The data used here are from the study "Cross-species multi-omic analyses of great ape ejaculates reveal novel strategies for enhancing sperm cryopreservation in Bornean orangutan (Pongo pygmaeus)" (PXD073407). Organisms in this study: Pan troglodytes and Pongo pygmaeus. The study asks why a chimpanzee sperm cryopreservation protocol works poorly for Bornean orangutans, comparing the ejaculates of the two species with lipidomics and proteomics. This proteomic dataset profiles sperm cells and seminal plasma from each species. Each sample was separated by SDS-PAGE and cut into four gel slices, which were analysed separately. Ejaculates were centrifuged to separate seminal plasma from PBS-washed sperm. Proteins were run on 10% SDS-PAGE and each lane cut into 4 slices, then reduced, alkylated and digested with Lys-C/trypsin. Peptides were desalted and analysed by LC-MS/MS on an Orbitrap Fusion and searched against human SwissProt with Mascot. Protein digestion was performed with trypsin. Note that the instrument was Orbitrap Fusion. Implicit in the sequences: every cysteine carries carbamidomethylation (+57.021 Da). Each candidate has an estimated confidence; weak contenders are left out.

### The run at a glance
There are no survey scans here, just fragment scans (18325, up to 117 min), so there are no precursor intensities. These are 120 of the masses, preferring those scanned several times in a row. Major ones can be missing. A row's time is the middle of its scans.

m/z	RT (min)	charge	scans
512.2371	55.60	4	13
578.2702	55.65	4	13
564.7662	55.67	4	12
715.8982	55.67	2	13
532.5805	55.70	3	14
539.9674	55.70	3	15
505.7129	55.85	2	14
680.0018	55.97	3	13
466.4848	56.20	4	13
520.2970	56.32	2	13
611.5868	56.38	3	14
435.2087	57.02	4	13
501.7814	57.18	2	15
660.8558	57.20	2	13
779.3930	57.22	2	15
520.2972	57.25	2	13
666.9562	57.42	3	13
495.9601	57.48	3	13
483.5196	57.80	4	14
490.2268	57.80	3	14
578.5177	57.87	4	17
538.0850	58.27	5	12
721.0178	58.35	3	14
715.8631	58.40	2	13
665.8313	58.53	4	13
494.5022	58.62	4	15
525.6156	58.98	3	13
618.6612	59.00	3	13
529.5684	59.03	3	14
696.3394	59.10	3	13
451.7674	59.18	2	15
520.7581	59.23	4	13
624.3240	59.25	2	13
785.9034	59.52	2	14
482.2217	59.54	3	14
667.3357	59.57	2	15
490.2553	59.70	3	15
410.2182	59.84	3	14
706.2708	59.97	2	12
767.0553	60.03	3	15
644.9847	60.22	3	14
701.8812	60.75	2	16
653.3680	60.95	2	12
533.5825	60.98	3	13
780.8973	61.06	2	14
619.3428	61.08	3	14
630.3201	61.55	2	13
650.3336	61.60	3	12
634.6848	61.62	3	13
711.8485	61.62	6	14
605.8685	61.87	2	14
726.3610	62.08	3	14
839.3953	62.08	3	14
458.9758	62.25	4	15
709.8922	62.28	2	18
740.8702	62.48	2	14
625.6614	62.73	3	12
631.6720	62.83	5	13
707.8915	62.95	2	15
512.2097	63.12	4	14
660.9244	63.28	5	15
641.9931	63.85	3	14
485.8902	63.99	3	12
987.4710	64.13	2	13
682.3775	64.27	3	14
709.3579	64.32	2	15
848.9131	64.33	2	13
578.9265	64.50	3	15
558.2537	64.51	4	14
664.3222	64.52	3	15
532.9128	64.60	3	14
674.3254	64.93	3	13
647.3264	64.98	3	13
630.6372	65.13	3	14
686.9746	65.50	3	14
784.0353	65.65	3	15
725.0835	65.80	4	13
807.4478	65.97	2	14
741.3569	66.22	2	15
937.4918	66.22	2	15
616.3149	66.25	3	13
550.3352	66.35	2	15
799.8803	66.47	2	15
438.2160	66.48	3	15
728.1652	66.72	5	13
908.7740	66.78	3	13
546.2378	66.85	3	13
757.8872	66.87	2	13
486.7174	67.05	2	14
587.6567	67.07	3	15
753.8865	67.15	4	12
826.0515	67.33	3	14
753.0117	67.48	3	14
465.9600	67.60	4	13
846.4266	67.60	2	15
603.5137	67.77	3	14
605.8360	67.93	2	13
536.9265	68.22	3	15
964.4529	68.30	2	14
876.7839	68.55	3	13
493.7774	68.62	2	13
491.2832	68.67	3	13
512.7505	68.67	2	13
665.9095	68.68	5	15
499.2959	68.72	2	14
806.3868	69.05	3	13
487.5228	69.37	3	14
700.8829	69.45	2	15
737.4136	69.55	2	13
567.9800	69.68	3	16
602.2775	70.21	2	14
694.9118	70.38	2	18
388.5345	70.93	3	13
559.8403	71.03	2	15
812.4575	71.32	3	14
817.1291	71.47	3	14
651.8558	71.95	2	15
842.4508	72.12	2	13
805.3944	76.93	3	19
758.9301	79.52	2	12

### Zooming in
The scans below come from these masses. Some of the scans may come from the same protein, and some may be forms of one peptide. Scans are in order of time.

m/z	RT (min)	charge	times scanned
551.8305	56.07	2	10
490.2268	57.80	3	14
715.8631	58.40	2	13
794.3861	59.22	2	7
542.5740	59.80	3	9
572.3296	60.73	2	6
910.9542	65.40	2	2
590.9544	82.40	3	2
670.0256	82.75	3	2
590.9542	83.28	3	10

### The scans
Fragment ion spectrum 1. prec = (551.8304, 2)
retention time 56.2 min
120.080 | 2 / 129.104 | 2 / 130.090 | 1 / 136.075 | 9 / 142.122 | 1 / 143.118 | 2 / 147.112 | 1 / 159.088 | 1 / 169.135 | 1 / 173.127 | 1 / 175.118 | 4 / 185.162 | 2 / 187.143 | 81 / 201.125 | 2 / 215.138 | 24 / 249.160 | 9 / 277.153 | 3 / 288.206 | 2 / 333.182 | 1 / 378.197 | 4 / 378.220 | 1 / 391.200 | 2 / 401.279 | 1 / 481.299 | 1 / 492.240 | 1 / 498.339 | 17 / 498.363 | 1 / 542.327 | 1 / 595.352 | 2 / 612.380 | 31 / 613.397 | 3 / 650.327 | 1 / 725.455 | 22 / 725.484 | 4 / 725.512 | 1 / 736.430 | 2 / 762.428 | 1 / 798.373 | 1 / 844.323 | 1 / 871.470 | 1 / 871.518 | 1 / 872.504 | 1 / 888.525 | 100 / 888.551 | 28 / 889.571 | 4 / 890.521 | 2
Putative IDs:
  TIYLNPLLR - 0.99
Source protein: Cathepsin F (CTSF, H2Q471)
Peak annotations: 175.118 -> y1; 288.206 -> y2; 401.279 -> y3; 498.339 -> y4; 612.380 -> y5; 725.455 -> y6; 888.525 -> y7; 215.138 -> b2; 378.197 -> b3; 595.352 -> y5-NH3; 187.143 -> a2; 249.160 -> int IY-CO; 277.153 -> int IY; 136.075 -> Imm-Y

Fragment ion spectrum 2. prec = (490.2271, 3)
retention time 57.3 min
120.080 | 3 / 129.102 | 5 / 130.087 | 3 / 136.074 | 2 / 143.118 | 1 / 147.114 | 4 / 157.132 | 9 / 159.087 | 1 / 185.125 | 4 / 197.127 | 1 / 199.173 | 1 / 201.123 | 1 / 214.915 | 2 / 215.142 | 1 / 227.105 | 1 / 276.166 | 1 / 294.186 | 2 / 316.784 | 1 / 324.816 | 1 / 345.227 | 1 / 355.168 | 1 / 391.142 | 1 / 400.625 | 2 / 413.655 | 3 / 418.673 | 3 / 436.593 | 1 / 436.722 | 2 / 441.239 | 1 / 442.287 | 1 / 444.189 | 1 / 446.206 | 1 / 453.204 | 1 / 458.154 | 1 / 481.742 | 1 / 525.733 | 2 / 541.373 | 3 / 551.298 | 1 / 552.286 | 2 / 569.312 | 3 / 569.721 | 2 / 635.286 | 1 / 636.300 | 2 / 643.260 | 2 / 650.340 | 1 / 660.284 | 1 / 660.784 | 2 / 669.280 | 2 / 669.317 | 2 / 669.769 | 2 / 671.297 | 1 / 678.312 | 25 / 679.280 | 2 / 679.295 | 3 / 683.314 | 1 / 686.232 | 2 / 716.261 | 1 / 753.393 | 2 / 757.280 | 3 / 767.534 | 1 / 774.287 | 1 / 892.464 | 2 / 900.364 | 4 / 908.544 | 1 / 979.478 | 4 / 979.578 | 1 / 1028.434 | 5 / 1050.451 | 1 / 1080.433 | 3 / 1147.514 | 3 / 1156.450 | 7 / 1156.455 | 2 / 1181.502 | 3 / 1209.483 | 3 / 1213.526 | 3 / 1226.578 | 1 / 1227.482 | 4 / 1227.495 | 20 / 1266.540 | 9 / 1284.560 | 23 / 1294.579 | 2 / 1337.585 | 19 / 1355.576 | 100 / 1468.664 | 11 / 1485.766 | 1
Putative IDs:
  IAAYLQSDQFFK with a calcium ion in place of two protons (+37.947 Da) (unlocalised) - 0.90
Source protein: Glutathione S-transferase (CK820_G0043735, A0A6D2X6L8)
Peak annotations: 147.114 -> y1; 294.186 -> y2; 569.312 -> y4; 1050.451 -> y8; 525.733 -> y8(2+); 1213.526 -> y9; 1284.560 -> y10; 1355.576 -> y11; 678.312 -> y11(2+); 185.125 -> b2; 900.364 -> b8; 1028.434 -> b9; 129.102 -> y1-H2O; 130.087 -> y1-NH3; 551.298 -> y4-H2O; 552.286 -> y4-NH3; 1266.540 -> y10-H2O; 1337.585 -> y11-H2O; 157.132 -> a2; 120.080 -> Imm-F; 136.074 -> Imm-Y

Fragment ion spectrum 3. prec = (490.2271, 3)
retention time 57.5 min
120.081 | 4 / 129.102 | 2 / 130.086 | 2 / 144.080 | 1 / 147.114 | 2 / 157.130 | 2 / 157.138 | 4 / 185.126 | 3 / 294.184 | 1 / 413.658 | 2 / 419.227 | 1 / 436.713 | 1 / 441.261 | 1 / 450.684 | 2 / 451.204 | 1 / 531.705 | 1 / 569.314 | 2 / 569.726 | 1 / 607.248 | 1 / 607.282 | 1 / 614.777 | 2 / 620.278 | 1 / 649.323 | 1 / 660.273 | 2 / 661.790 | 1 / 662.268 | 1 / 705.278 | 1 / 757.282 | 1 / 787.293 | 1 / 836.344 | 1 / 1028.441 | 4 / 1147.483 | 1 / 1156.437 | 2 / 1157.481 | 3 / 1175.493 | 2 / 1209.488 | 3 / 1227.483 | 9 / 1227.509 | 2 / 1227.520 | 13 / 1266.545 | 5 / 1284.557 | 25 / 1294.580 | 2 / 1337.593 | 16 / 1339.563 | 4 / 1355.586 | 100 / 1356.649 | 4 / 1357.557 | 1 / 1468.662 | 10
The same precursor as scan 2 and at about the same time. The peaks in common include scan 2's b2, b9, y1, y2, y4, y10 and y11.
Putative IDs:
  IAAYLQSDQFFK with a calcium ion in place of two protons (+37.947 Da); the site is not settled - 0.90
Source protein: Glutathione S-transferase (CK820_G0043735, A0A6D2X6L8)
Peak annotations: 147.114 -> y1; 294.184 -> y2; 569.314 -> y4; 1284.557 -> y10; 1355.586 -> y11; 185.126 -> b2; 419.227 -> b4; 1028.441 -> b9; 1175.493 -> b10; 129.102 -> y1-H2O; 130.086 -> y1-NH3; 1266.545 -> y10-H2O; 1337.593 -> y11-H2O; 1157.481 -> b10-H2O; 120.081 -> Imm-F

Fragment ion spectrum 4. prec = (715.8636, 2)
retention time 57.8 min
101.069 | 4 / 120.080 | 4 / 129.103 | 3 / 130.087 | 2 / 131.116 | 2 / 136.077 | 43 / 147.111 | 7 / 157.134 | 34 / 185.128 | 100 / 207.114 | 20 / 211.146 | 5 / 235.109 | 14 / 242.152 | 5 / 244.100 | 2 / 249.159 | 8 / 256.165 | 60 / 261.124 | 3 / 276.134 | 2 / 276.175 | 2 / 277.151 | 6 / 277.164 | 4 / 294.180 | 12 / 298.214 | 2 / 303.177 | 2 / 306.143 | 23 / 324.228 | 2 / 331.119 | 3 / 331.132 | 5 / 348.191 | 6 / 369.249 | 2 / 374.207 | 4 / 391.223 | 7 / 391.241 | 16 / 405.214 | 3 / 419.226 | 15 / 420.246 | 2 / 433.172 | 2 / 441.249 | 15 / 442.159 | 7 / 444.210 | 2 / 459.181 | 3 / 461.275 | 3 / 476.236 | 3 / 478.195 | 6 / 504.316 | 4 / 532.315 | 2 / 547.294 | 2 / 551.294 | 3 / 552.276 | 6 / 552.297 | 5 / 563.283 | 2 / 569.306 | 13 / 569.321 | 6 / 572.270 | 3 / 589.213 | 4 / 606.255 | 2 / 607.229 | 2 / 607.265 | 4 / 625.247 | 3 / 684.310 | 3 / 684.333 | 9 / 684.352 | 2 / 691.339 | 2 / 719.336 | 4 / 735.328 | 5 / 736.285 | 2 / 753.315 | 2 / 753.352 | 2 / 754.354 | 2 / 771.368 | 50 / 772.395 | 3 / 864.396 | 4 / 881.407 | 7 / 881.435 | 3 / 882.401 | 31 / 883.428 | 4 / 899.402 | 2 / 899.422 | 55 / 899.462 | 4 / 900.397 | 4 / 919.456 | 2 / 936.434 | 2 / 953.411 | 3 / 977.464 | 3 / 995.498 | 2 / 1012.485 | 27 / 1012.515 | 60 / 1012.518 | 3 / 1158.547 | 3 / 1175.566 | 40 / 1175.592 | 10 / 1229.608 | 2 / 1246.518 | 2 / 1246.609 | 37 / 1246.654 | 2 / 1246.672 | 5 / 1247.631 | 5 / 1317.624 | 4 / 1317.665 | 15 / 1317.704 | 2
Relative to scan 2, this peptide measures about 37.95 Da lighter. The peaks in common include that scan's b2, y1, y2 and y4. Moved by the same mass: scan 2's y8 to 1012.515, y9 to 1175.566, y10 to 1246.609.
Putative IDs:
  IAAYLQSDQFFK - 0.99
Source protein: Glutathione S-transferase (CK820_G0043735, A0A6D2X6L8)
Peak annotations: 147.111 -> y1; 294.180 -> y2; 441.249 -> y3; 569.306 -> y4; 684.333 -> y5; 771.368 -> y6; 899.422 -> y7; 1012.515 -> y8; 1175.566 -> y9; 1246.609 -> y10; 1317.665 -> y11; 185.128 -> b2; 256.165 -> b3; 419.226 -> b4; 532.315 -> b5; 129.103 -> y1-H2O; 130.087 -> y1-NH3; 277.151 -> y2-NH3; 551.294 -> y4-H2O; 552.276 -> y4-NH3; 753.352 -> y6-H2O; 881.407 -> y7-H2O; 882.401 -> y7-NH3; 995.498 -> y8-NH3; 1158.547 -> y9-NH3; 157.134 -> a2; 504.316 -> a5; 207.114 -> int AY-CO; 235.109 -> int AY; 242.152 -> int LQ; 276.134 -> int QF; 306.143 -> int AAY; 348.191 -> int AYL; 405.214 -> int YLQ; 444.210 -> int LQSD; 459.181 -> int QSDQ; 478.195 -> int SDQF; 101.069 -> Imm-Q; 120.080 -> Imm-F; 136.077 -> Imm-Y

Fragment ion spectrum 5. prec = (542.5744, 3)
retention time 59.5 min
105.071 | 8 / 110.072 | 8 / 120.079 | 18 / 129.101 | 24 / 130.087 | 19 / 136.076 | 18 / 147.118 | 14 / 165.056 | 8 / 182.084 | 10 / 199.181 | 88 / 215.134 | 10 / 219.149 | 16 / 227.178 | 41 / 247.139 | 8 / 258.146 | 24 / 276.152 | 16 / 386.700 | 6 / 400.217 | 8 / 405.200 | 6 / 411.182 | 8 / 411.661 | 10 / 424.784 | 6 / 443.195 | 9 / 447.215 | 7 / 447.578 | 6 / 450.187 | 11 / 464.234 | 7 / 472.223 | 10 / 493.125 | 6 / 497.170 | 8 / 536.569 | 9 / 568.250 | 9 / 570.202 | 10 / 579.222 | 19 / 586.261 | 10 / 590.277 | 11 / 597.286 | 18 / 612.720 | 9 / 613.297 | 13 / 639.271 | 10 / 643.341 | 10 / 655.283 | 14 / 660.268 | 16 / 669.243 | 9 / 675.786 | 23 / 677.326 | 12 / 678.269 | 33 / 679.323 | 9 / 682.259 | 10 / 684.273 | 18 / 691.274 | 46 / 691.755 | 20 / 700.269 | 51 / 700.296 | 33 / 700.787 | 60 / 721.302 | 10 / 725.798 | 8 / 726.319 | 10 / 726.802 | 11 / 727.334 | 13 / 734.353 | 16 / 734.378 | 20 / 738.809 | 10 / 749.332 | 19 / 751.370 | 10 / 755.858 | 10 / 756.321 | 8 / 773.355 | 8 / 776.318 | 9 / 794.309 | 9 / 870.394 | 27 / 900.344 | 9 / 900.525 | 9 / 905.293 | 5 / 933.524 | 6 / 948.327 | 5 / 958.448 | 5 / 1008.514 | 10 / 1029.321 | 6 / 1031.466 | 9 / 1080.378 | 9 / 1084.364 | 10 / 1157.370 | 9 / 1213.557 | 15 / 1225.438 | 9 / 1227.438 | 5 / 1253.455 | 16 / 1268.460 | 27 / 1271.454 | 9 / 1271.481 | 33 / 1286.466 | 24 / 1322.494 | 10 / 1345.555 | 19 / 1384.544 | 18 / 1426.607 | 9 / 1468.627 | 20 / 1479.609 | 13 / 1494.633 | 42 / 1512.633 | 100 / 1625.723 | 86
Putative IDs:
  LLLEFTDTSYEEK plus a calcium ion in place of two protons (+37.947 Da), site not determined - 0.90
Source protein: Glutathione S-transferase (CK820_G0043735, A0A6D2X6L8)
Peak annotations: 276.152 -> y2; 405.200 -> y3; 655.283 -> y5; 579.222 -> y9(2+); 1286.466 -> y10; 700.296 -> y11(2+); 1512.633 -> y12; 227.178 -> b2; 870.394 -> b7; 1479.609 -> b12; 129.101 -> y1-H2O; 130.087 -> y1-NH3; 258.146 -> y2-H2O; 497.170 -> y8-NH3(2+); 1268.460 -> y10-H2O; 691.274 -> y11-H2O(2+); 1494.633 -> y12-H2O; 199.181 -> a2; 536.569 -> p-H2O(3+); 1625.723 -> p; 120.079 -> Imm-F; 136.076 -> Imm-Y

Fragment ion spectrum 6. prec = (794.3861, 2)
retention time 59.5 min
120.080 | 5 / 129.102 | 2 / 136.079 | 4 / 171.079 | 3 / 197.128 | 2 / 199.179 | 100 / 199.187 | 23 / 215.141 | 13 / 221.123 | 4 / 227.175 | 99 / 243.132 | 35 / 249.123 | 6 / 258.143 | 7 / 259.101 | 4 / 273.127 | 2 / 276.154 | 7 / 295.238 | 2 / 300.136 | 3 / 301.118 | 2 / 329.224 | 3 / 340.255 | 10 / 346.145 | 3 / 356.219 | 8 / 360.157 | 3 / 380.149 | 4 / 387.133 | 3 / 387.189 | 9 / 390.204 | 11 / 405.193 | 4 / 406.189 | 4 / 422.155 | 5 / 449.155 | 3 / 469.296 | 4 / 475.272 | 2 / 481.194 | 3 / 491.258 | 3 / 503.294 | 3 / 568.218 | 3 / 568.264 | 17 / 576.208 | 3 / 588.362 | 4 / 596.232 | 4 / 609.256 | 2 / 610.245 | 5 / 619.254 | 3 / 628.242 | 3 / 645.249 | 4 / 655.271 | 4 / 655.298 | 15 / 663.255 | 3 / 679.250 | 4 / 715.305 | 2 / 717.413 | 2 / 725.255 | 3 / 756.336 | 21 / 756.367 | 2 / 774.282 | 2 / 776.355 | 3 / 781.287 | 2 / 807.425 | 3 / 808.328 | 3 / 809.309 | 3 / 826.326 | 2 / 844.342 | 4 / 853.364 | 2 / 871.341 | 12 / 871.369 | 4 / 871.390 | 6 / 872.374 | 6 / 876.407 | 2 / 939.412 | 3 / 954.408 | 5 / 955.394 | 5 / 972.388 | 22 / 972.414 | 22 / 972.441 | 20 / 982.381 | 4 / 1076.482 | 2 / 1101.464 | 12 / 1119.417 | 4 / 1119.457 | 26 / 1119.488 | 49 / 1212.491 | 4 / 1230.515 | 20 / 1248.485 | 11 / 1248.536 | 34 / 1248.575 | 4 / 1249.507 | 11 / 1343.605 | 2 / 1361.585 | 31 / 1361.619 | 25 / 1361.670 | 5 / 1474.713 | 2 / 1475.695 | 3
Relative to scan 5, this peptide measures about 37.94 Da lighter. The peaks in common include that scan's b2, y2, y3 and y5. Moved by the same mass: scan 5's y10 to 1248.536, y12 to 1474.713.
Putative IDs:
  LLLEFTDTSYEEK - 0.99
Source protein: Glutathione S-transferase (CK820_G0043735, A0A6D2X6L8)
Peak annotations: 276.154 -> y2; 405.193 -> y3; 568.264 -> y4; 655.298 -> y5; 756.336 -> y6; 871.369 -> y7; 972.414 -> y8; 1119.488 -> y9; 1248.536 -> y10; 1361.619 -> y11; 1474.713 -> y12; 227.175 -> b2; 340.255 -> b3; 469.296 -> b4; 717.413 -> b6; 129.102 -> y1-H2O; 258.143 -> y2-H2O; 387.189 -> y3-H2O; 853.364 -> y7-H2O; 954.408 -> y8-H2O; 955.394 -> y8-NH3; 1101.464 -> y9-H2O; 1230.515 -> y10-H2O; 1343.605 -> y11-H2O; 199.179 -> a2; 243.132 -> int LE; 249.123 -> int FT; 356.219 -> int LLE; 390.204 -> int LEF; 422.155 -> int YEE; 481.194 -> int TSYE; 120.080 -> Imm-F

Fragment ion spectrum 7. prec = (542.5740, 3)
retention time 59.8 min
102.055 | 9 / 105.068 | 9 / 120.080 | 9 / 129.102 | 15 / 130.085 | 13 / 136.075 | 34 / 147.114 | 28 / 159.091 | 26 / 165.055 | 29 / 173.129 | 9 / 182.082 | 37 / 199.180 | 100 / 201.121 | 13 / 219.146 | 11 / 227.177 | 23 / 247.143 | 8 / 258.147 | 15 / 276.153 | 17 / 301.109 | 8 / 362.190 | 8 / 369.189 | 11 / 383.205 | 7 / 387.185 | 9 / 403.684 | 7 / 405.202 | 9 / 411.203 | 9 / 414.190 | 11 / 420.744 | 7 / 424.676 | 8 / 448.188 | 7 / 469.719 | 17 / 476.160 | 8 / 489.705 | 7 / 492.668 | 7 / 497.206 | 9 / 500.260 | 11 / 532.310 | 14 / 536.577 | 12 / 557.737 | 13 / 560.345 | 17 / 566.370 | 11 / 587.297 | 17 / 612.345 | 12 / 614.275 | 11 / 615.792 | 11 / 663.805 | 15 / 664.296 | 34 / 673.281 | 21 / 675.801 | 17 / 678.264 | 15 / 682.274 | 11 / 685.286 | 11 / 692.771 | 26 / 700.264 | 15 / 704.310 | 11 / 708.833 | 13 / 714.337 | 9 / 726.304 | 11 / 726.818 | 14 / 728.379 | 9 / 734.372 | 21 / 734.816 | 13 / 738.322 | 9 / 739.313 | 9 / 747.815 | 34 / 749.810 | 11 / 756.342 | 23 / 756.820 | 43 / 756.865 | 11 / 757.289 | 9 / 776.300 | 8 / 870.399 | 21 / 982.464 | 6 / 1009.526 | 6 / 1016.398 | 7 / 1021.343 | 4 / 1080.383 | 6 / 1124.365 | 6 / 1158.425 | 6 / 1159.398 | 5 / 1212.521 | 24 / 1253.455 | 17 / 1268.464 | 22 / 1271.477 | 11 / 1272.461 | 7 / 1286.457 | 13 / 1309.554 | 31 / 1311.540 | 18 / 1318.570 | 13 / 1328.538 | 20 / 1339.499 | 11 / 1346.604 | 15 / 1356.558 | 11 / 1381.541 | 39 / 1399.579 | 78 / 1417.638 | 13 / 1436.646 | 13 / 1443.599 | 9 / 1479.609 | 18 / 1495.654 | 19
The same precursor as scan 5 and at about the same time. A modification may sit on another residue here, which would move the fragments between the two sites. Recurring here: scan 5's b2, b7, b12, y2, y3 and y10.
Putative IDs:
  LLLEFTDTSYEEK with a calcium ion in place of two protons (+37.947 Da) (unlocalised) - 0.90
Source protein: Glutathione S-transferase (CK820_G0043735, A0A6D2X6L8)
Peak annotations: 147.114 -> y1; 276.153 -> y2; 405.202 -> y3; 756.342 -> y6; 1286.457 -> y10; 1399.579 -> y11; 756.820 -> y12(2+); 227.177 -> b2; 870.399 -> b7; 1479.609 -> b12; 129.102 -> y1-H2O; 130.085 -> y1-NH3; 258.147 -> y2-H2O; 387.185 -> y3-H2O; 738.322 -> y6-H2O; 739.313 -> y6-NH3; 1268.464 -> y10-H2O; 1381.541 -> y11-H2O; 747.815 -> y12-H2O(2+); 199.180 -> a2; 536.577 -> p-H2O(3+); 102.055 -> Imm-E; 120.080 -> Imm-F; 136.075 -> Imm-Y

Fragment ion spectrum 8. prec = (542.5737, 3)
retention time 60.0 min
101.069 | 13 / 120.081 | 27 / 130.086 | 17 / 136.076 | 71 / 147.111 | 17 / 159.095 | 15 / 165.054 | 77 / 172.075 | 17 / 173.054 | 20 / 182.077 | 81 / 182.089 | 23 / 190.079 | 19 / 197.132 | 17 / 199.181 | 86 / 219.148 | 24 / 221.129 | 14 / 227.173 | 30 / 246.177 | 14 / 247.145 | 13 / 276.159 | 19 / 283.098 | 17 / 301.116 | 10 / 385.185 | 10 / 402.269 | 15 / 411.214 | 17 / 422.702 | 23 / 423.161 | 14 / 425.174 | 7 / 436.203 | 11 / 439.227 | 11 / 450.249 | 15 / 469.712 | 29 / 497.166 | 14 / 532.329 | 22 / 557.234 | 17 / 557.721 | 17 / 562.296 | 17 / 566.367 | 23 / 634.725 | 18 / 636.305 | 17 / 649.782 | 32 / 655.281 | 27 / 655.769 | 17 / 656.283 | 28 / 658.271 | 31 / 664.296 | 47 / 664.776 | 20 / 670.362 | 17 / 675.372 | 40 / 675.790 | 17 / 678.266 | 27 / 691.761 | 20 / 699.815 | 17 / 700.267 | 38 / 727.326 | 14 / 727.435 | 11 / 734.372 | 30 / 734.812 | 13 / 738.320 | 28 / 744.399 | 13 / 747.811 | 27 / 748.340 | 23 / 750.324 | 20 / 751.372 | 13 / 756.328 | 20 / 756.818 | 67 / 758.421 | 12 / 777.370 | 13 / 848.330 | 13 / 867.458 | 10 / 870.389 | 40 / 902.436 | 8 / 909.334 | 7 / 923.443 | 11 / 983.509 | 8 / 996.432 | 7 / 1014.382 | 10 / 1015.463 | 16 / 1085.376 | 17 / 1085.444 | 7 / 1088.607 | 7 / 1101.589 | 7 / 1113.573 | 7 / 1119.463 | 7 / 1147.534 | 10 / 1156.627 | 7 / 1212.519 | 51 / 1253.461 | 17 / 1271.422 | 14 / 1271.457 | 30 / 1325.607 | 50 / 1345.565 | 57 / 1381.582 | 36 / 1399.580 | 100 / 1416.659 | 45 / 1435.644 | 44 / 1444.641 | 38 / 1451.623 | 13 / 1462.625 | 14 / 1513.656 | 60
The same precursor as scan 7 and at about the same time. The peaks in common include scan 7's b2, b7, y1, y2, y6, y11 and y12(2+).
Putative IDs:
  LLLEFTDTSYEEK + a calcium ion in place of two protons (+37.947 Da) (site open) - 0.90
Source protein: Glutathione S-transferase (CK820_G0043735, A0A6D2X6L8)
Peak annotations: 147.111 -> y1; 276.159 -> y2; 655.281 -> y5; 756.328 -> y6; 1119.463 -> y9; 1399.580 -> y11; 700.267 -> y11(2+); 756.818 -> y12(2+); 227.173 -> b2; 870.389 -> b7; 130.086 -> y1-NH3; 738.320 -> y6-H2O; 634.725 -> y10-H2O(2+); 691.761 -> y11-NH3(2+); 747.811 -> y12-H2O(2+); 636.305 -> b5-H2O; 199.181 -> a2; 120.081 -> Imm-F; 136.076 -> Imm-Y

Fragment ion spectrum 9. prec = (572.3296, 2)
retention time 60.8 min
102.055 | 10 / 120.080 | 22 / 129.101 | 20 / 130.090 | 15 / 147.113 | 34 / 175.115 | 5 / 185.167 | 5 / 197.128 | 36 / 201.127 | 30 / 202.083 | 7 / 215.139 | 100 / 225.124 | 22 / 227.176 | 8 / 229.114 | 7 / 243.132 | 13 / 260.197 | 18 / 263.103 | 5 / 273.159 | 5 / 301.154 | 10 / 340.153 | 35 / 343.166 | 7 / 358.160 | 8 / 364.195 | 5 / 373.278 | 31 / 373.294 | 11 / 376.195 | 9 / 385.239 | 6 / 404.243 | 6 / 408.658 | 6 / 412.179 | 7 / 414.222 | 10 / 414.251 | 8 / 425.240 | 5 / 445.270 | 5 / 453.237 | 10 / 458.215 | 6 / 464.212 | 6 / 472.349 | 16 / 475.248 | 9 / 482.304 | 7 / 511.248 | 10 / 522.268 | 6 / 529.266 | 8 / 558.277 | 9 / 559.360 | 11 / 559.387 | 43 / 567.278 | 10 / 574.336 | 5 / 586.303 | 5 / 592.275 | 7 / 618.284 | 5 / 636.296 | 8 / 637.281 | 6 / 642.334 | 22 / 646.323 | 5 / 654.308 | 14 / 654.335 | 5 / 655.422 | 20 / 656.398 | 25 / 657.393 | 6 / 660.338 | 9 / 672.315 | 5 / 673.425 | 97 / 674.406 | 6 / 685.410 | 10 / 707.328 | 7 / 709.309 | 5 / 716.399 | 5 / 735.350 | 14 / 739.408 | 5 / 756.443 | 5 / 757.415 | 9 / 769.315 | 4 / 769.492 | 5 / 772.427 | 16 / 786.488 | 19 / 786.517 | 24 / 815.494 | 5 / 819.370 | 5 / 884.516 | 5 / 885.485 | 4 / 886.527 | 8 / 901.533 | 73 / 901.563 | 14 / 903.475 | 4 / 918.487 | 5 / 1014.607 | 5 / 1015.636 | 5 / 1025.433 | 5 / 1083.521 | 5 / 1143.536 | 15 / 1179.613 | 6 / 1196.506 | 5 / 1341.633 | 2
Putative IDs:
  ELDLNSVLLK - 0.99
Source protein: Ribonuclease T2 (RNASET2, H2RAM4)
Peak annotations: 147.113 -> y1; 260.197 -> y2; 373.278 -> y3; 472.349 -> y4; 559.387 -> y5; 673.425 -> y6; 786.517 -> y7; 901.533 -> y8; 1014.607 -> y9; 243.132 -> b2; 358.160 -> b3; 672.315 -> b6; 129.101 -> y1-H2O; 655.422 -> y6-H2O; 656.398 -> y6-NH3; 769.492 -> y7-NH3; 385.239 -> y7-NH3(2+); 884.516 -> y8-NH3; 225.124 -> b2-H2O; 340.153 -> b3-H2O; 453.237 -> b4-H2O; 567.278 -> b5-H2O; 654.308 -> b6-H2O; 102.055 -> a1; 215.139 -> a2; 202.083 -> int NS; 227.176 -> int LL

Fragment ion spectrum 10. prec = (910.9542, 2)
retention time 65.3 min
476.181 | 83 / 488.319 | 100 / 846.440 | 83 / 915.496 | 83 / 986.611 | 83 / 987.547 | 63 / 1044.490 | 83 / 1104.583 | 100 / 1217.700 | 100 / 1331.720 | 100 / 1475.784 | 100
Putative IDs:
  DCLSQSRKLAEELGSK - 0.60
Source protein: Long intergenic non-protein coding RNA 3042 (LINC03042, H2R9U9), if the peptide is right
Peak annotations: 846.440 -> y8; 1217.700 -> y11; 476.181 -> b4

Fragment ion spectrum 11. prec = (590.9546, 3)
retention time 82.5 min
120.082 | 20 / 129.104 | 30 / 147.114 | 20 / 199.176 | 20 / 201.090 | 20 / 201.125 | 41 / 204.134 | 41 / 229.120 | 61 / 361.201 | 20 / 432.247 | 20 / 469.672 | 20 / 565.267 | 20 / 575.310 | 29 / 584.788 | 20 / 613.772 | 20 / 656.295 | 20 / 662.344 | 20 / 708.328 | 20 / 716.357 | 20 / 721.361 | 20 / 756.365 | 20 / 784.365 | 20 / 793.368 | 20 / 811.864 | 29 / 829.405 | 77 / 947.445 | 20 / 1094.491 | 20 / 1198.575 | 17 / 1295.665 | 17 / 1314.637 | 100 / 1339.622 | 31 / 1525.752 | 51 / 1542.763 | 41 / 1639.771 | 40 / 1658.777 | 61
Putative IDs:
  LDLDFPNLPYLLDGK with a calcium ion in place of two protons (+37.947 Da); the site is not settled - 0.40
Source protein: Glutathione S-transferase (CK820_G0043735, A0A6D2X6L8), if the peptide is right
Peak annotations: 147.114 -> y1; 204.134 -> y2; 432.247 -> y4; 1542.763 -> y13; 829.405 -> y14(2+); 229.120 -> b2; 1339.622 -> b11; 129.104 -> y1-H2O; 1525.752 -> y13-NH3; 1639.771 -> y14-H2O; 201.125 -> a2; 120.082 -> Imm-F

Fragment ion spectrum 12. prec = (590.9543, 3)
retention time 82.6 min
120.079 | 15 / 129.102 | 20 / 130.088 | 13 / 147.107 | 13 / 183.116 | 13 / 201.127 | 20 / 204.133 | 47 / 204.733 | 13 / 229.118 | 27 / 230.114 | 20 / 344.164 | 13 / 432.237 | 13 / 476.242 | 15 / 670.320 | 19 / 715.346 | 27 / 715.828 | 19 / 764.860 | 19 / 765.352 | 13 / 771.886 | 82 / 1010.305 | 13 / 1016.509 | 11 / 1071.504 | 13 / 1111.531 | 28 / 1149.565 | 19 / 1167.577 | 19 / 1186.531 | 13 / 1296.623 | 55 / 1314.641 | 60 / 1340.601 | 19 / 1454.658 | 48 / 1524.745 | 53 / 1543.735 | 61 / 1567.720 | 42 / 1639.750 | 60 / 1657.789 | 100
Putative IDs:
  LDLDFPNLPYLLDGK and a calcium ion in place of two protons (+37.947 Da), position not fixed by the fragments - 0.40
Source protein: Glutathione S-transferase (CK820_G0043735, A0A6D2X6L8), if the peptide is right
Peak annotations: 204.133 -> y2; 1167.577 -> y10; 1314.641 -> y11; 715.346 -> y12(2+); 771.886 -> y13(2+); 1657.789 -> y14; 229.118 -> b2; 1567.720 -> b13; 129.102 -> y1-H2O; 130.088 -> y1-NH3; 1149.565 -> y10-H2O; 1296.623 -> y11-H2O; 1524.745 -> y13-H2O; 1639.750 -> y14-H2O; 201.127 -> a2; 120.079 -> Imm-F

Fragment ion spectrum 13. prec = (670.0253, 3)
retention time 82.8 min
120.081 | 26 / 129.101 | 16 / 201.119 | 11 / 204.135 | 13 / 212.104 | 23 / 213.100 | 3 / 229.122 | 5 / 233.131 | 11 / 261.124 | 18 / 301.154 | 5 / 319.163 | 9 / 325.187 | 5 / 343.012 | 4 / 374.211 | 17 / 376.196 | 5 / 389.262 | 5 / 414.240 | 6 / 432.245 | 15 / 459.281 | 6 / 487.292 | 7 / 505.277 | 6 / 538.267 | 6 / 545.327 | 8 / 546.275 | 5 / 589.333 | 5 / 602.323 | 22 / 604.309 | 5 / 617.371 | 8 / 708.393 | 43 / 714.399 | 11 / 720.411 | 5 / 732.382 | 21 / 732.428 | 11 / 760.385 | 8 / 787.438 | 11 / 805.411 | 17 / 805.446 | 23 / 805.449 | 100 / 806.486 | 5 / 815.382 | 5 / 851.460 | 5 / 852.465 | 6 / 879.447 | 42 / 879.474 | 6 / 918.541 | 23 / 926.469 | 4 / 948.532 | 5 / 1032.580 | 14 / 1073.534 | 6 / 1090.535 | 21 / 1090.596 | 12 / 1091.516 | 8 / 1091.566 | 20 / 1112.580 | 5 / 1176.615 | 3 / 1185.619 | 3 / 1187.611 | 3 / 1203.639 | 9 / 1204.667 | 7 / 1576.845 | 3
Putative IDs:
  FKLDLDFPNLPYLLDGK - 0.99
Source protein: Glutathione S-transferase (CK820_G0043735, A0A6D2X6L8)
Peak annotations: 204.135 -> y2; 319.163 -> y3; 432.245 -> y4; 545.327 -> y5; 708.393 -> y6; 805.446 -> y7; 918.541 -> y8; 1032.580 -> y9; 389.262 -> b3; 617.371 -> b5; 732.382 -> b6; 879.474 -> b7; 1090.535 -> b9; 1203.639 -> b10; 602.323 -> b10(2+); 1576.845 -> b13; 301.154 -> y3-H2O; 414.240 -> y4-H2O; 787.438 -> y7-H2O; 1112.580 -> y10-NH3; 1073.534 -> b9-NH3; 1185.619 -> b10-H2O; 212.104 -> int PN; 261.124 -> int PY; 325.187 -> int PNL; 374.211 -> int LPY; 487.292 -> int LPYL; 120.081 -> Imm-F

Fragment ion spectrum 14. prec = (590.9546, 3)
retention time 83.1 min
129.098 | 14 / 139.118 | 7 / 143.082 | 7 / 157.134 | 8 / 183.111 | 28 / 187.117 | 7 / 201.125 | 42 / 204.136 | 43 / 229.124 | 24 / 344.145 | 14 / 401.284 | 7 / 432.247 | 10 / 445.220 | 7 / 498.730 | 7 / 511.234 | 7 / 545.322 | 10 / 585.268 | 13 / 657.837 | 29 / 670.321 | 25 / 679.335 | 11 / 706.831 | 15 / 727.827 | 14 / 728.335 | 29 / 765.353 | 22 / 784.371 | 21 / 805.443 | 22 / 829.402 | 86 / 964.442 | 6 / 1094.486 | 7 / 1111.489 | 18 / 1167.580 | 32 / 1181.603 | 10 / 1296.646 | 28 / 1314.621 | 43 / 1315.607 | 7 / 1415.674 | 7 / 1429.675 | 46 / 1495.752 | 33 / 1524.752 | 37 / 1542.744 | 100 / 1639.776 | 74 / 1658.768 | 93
Putative IDs: none found

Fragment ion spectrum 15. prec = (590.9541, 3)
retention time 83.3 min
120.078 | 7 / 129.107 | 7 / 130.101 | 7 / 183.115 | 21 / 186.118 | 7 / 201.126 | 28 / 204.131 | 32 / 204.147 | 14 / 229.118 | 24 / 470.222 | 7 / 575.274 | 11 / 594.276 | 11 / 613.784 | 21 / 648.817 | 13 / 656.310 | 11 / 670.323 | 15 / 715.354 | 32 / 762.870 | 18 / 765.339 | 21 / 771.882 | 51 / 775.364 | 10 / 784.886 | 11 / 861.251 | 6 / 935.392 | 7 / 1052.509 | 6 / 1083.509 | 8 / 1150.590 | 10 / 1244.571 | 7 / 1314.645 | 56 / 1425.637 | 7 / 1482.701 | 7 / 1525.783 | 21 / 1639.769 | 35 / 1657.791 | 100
Putative IDs: not identified

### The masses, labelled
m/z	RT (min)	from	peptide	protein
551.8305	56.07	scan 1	TIYLNPLLR	CTSF
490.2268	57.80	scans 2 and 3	IAAYLQSDQFFK, carrying a calcium ion in place of two protons (+37.947 Da) at an undetermined site	Glutathione S-transferase (A0A6D2X6L8)
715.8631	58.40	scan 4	IAAYLQSDQFFK	Glutathione S-transferase (A0A6D2X6L8)
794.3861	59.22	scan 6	LLLEFTDTSYEEK	Glutathione S-transferase (A0A6D2X6L8)
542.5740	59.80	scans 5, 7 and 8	LLLEFTDTSYEEK with a calcium ion in place of two protons (+37.947 Da) (unlocalised)	Glutathione S-transferase (A0A6D2X6L8)
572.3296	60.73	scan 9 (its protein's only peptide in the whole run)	ELDLNSVLLK	RNASET2 (rests on one peptide)
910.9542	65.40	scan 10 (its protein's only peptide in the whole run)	DCLSQSRKLAEELGSK (uncertain)	Long intergenic non-protein coding RNA 3042 (H2R9U9), if the peptide is right (rests on one peptide)
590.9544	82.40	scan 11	LDLDFPNLPYLLDGK and a calcium ion in place of two protons (+37.947 Da), position not fixed by the fragments (only a guess)	Glutathione S-transferase (A0A6D2X6L8), if the peptide is right
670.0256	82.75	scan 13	FKLDLDFPNLPYLLDGK	Glutathione S-transferase (A0A6D2X6L8)
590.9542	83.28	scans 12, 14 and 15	LDLDFPNLPYLLDGK, carrying a calcium ion in place of two protons (+37.947 Da) at an undetermined site (only a guess)	Glutathione S-transferase (A0A6D2X6L8), if the peptide is right

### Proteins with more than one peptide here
- Scans 2, 3, 4, 5, 6, 7, 8 and 13: 3 peptides of Glutathione S-transferase (CK820_G0043735, A0A6D2X6L8). These scans cover residues 23-35, 55-71 and 198-209 of its 225 residues. Scans 11 and 12 may belong here too.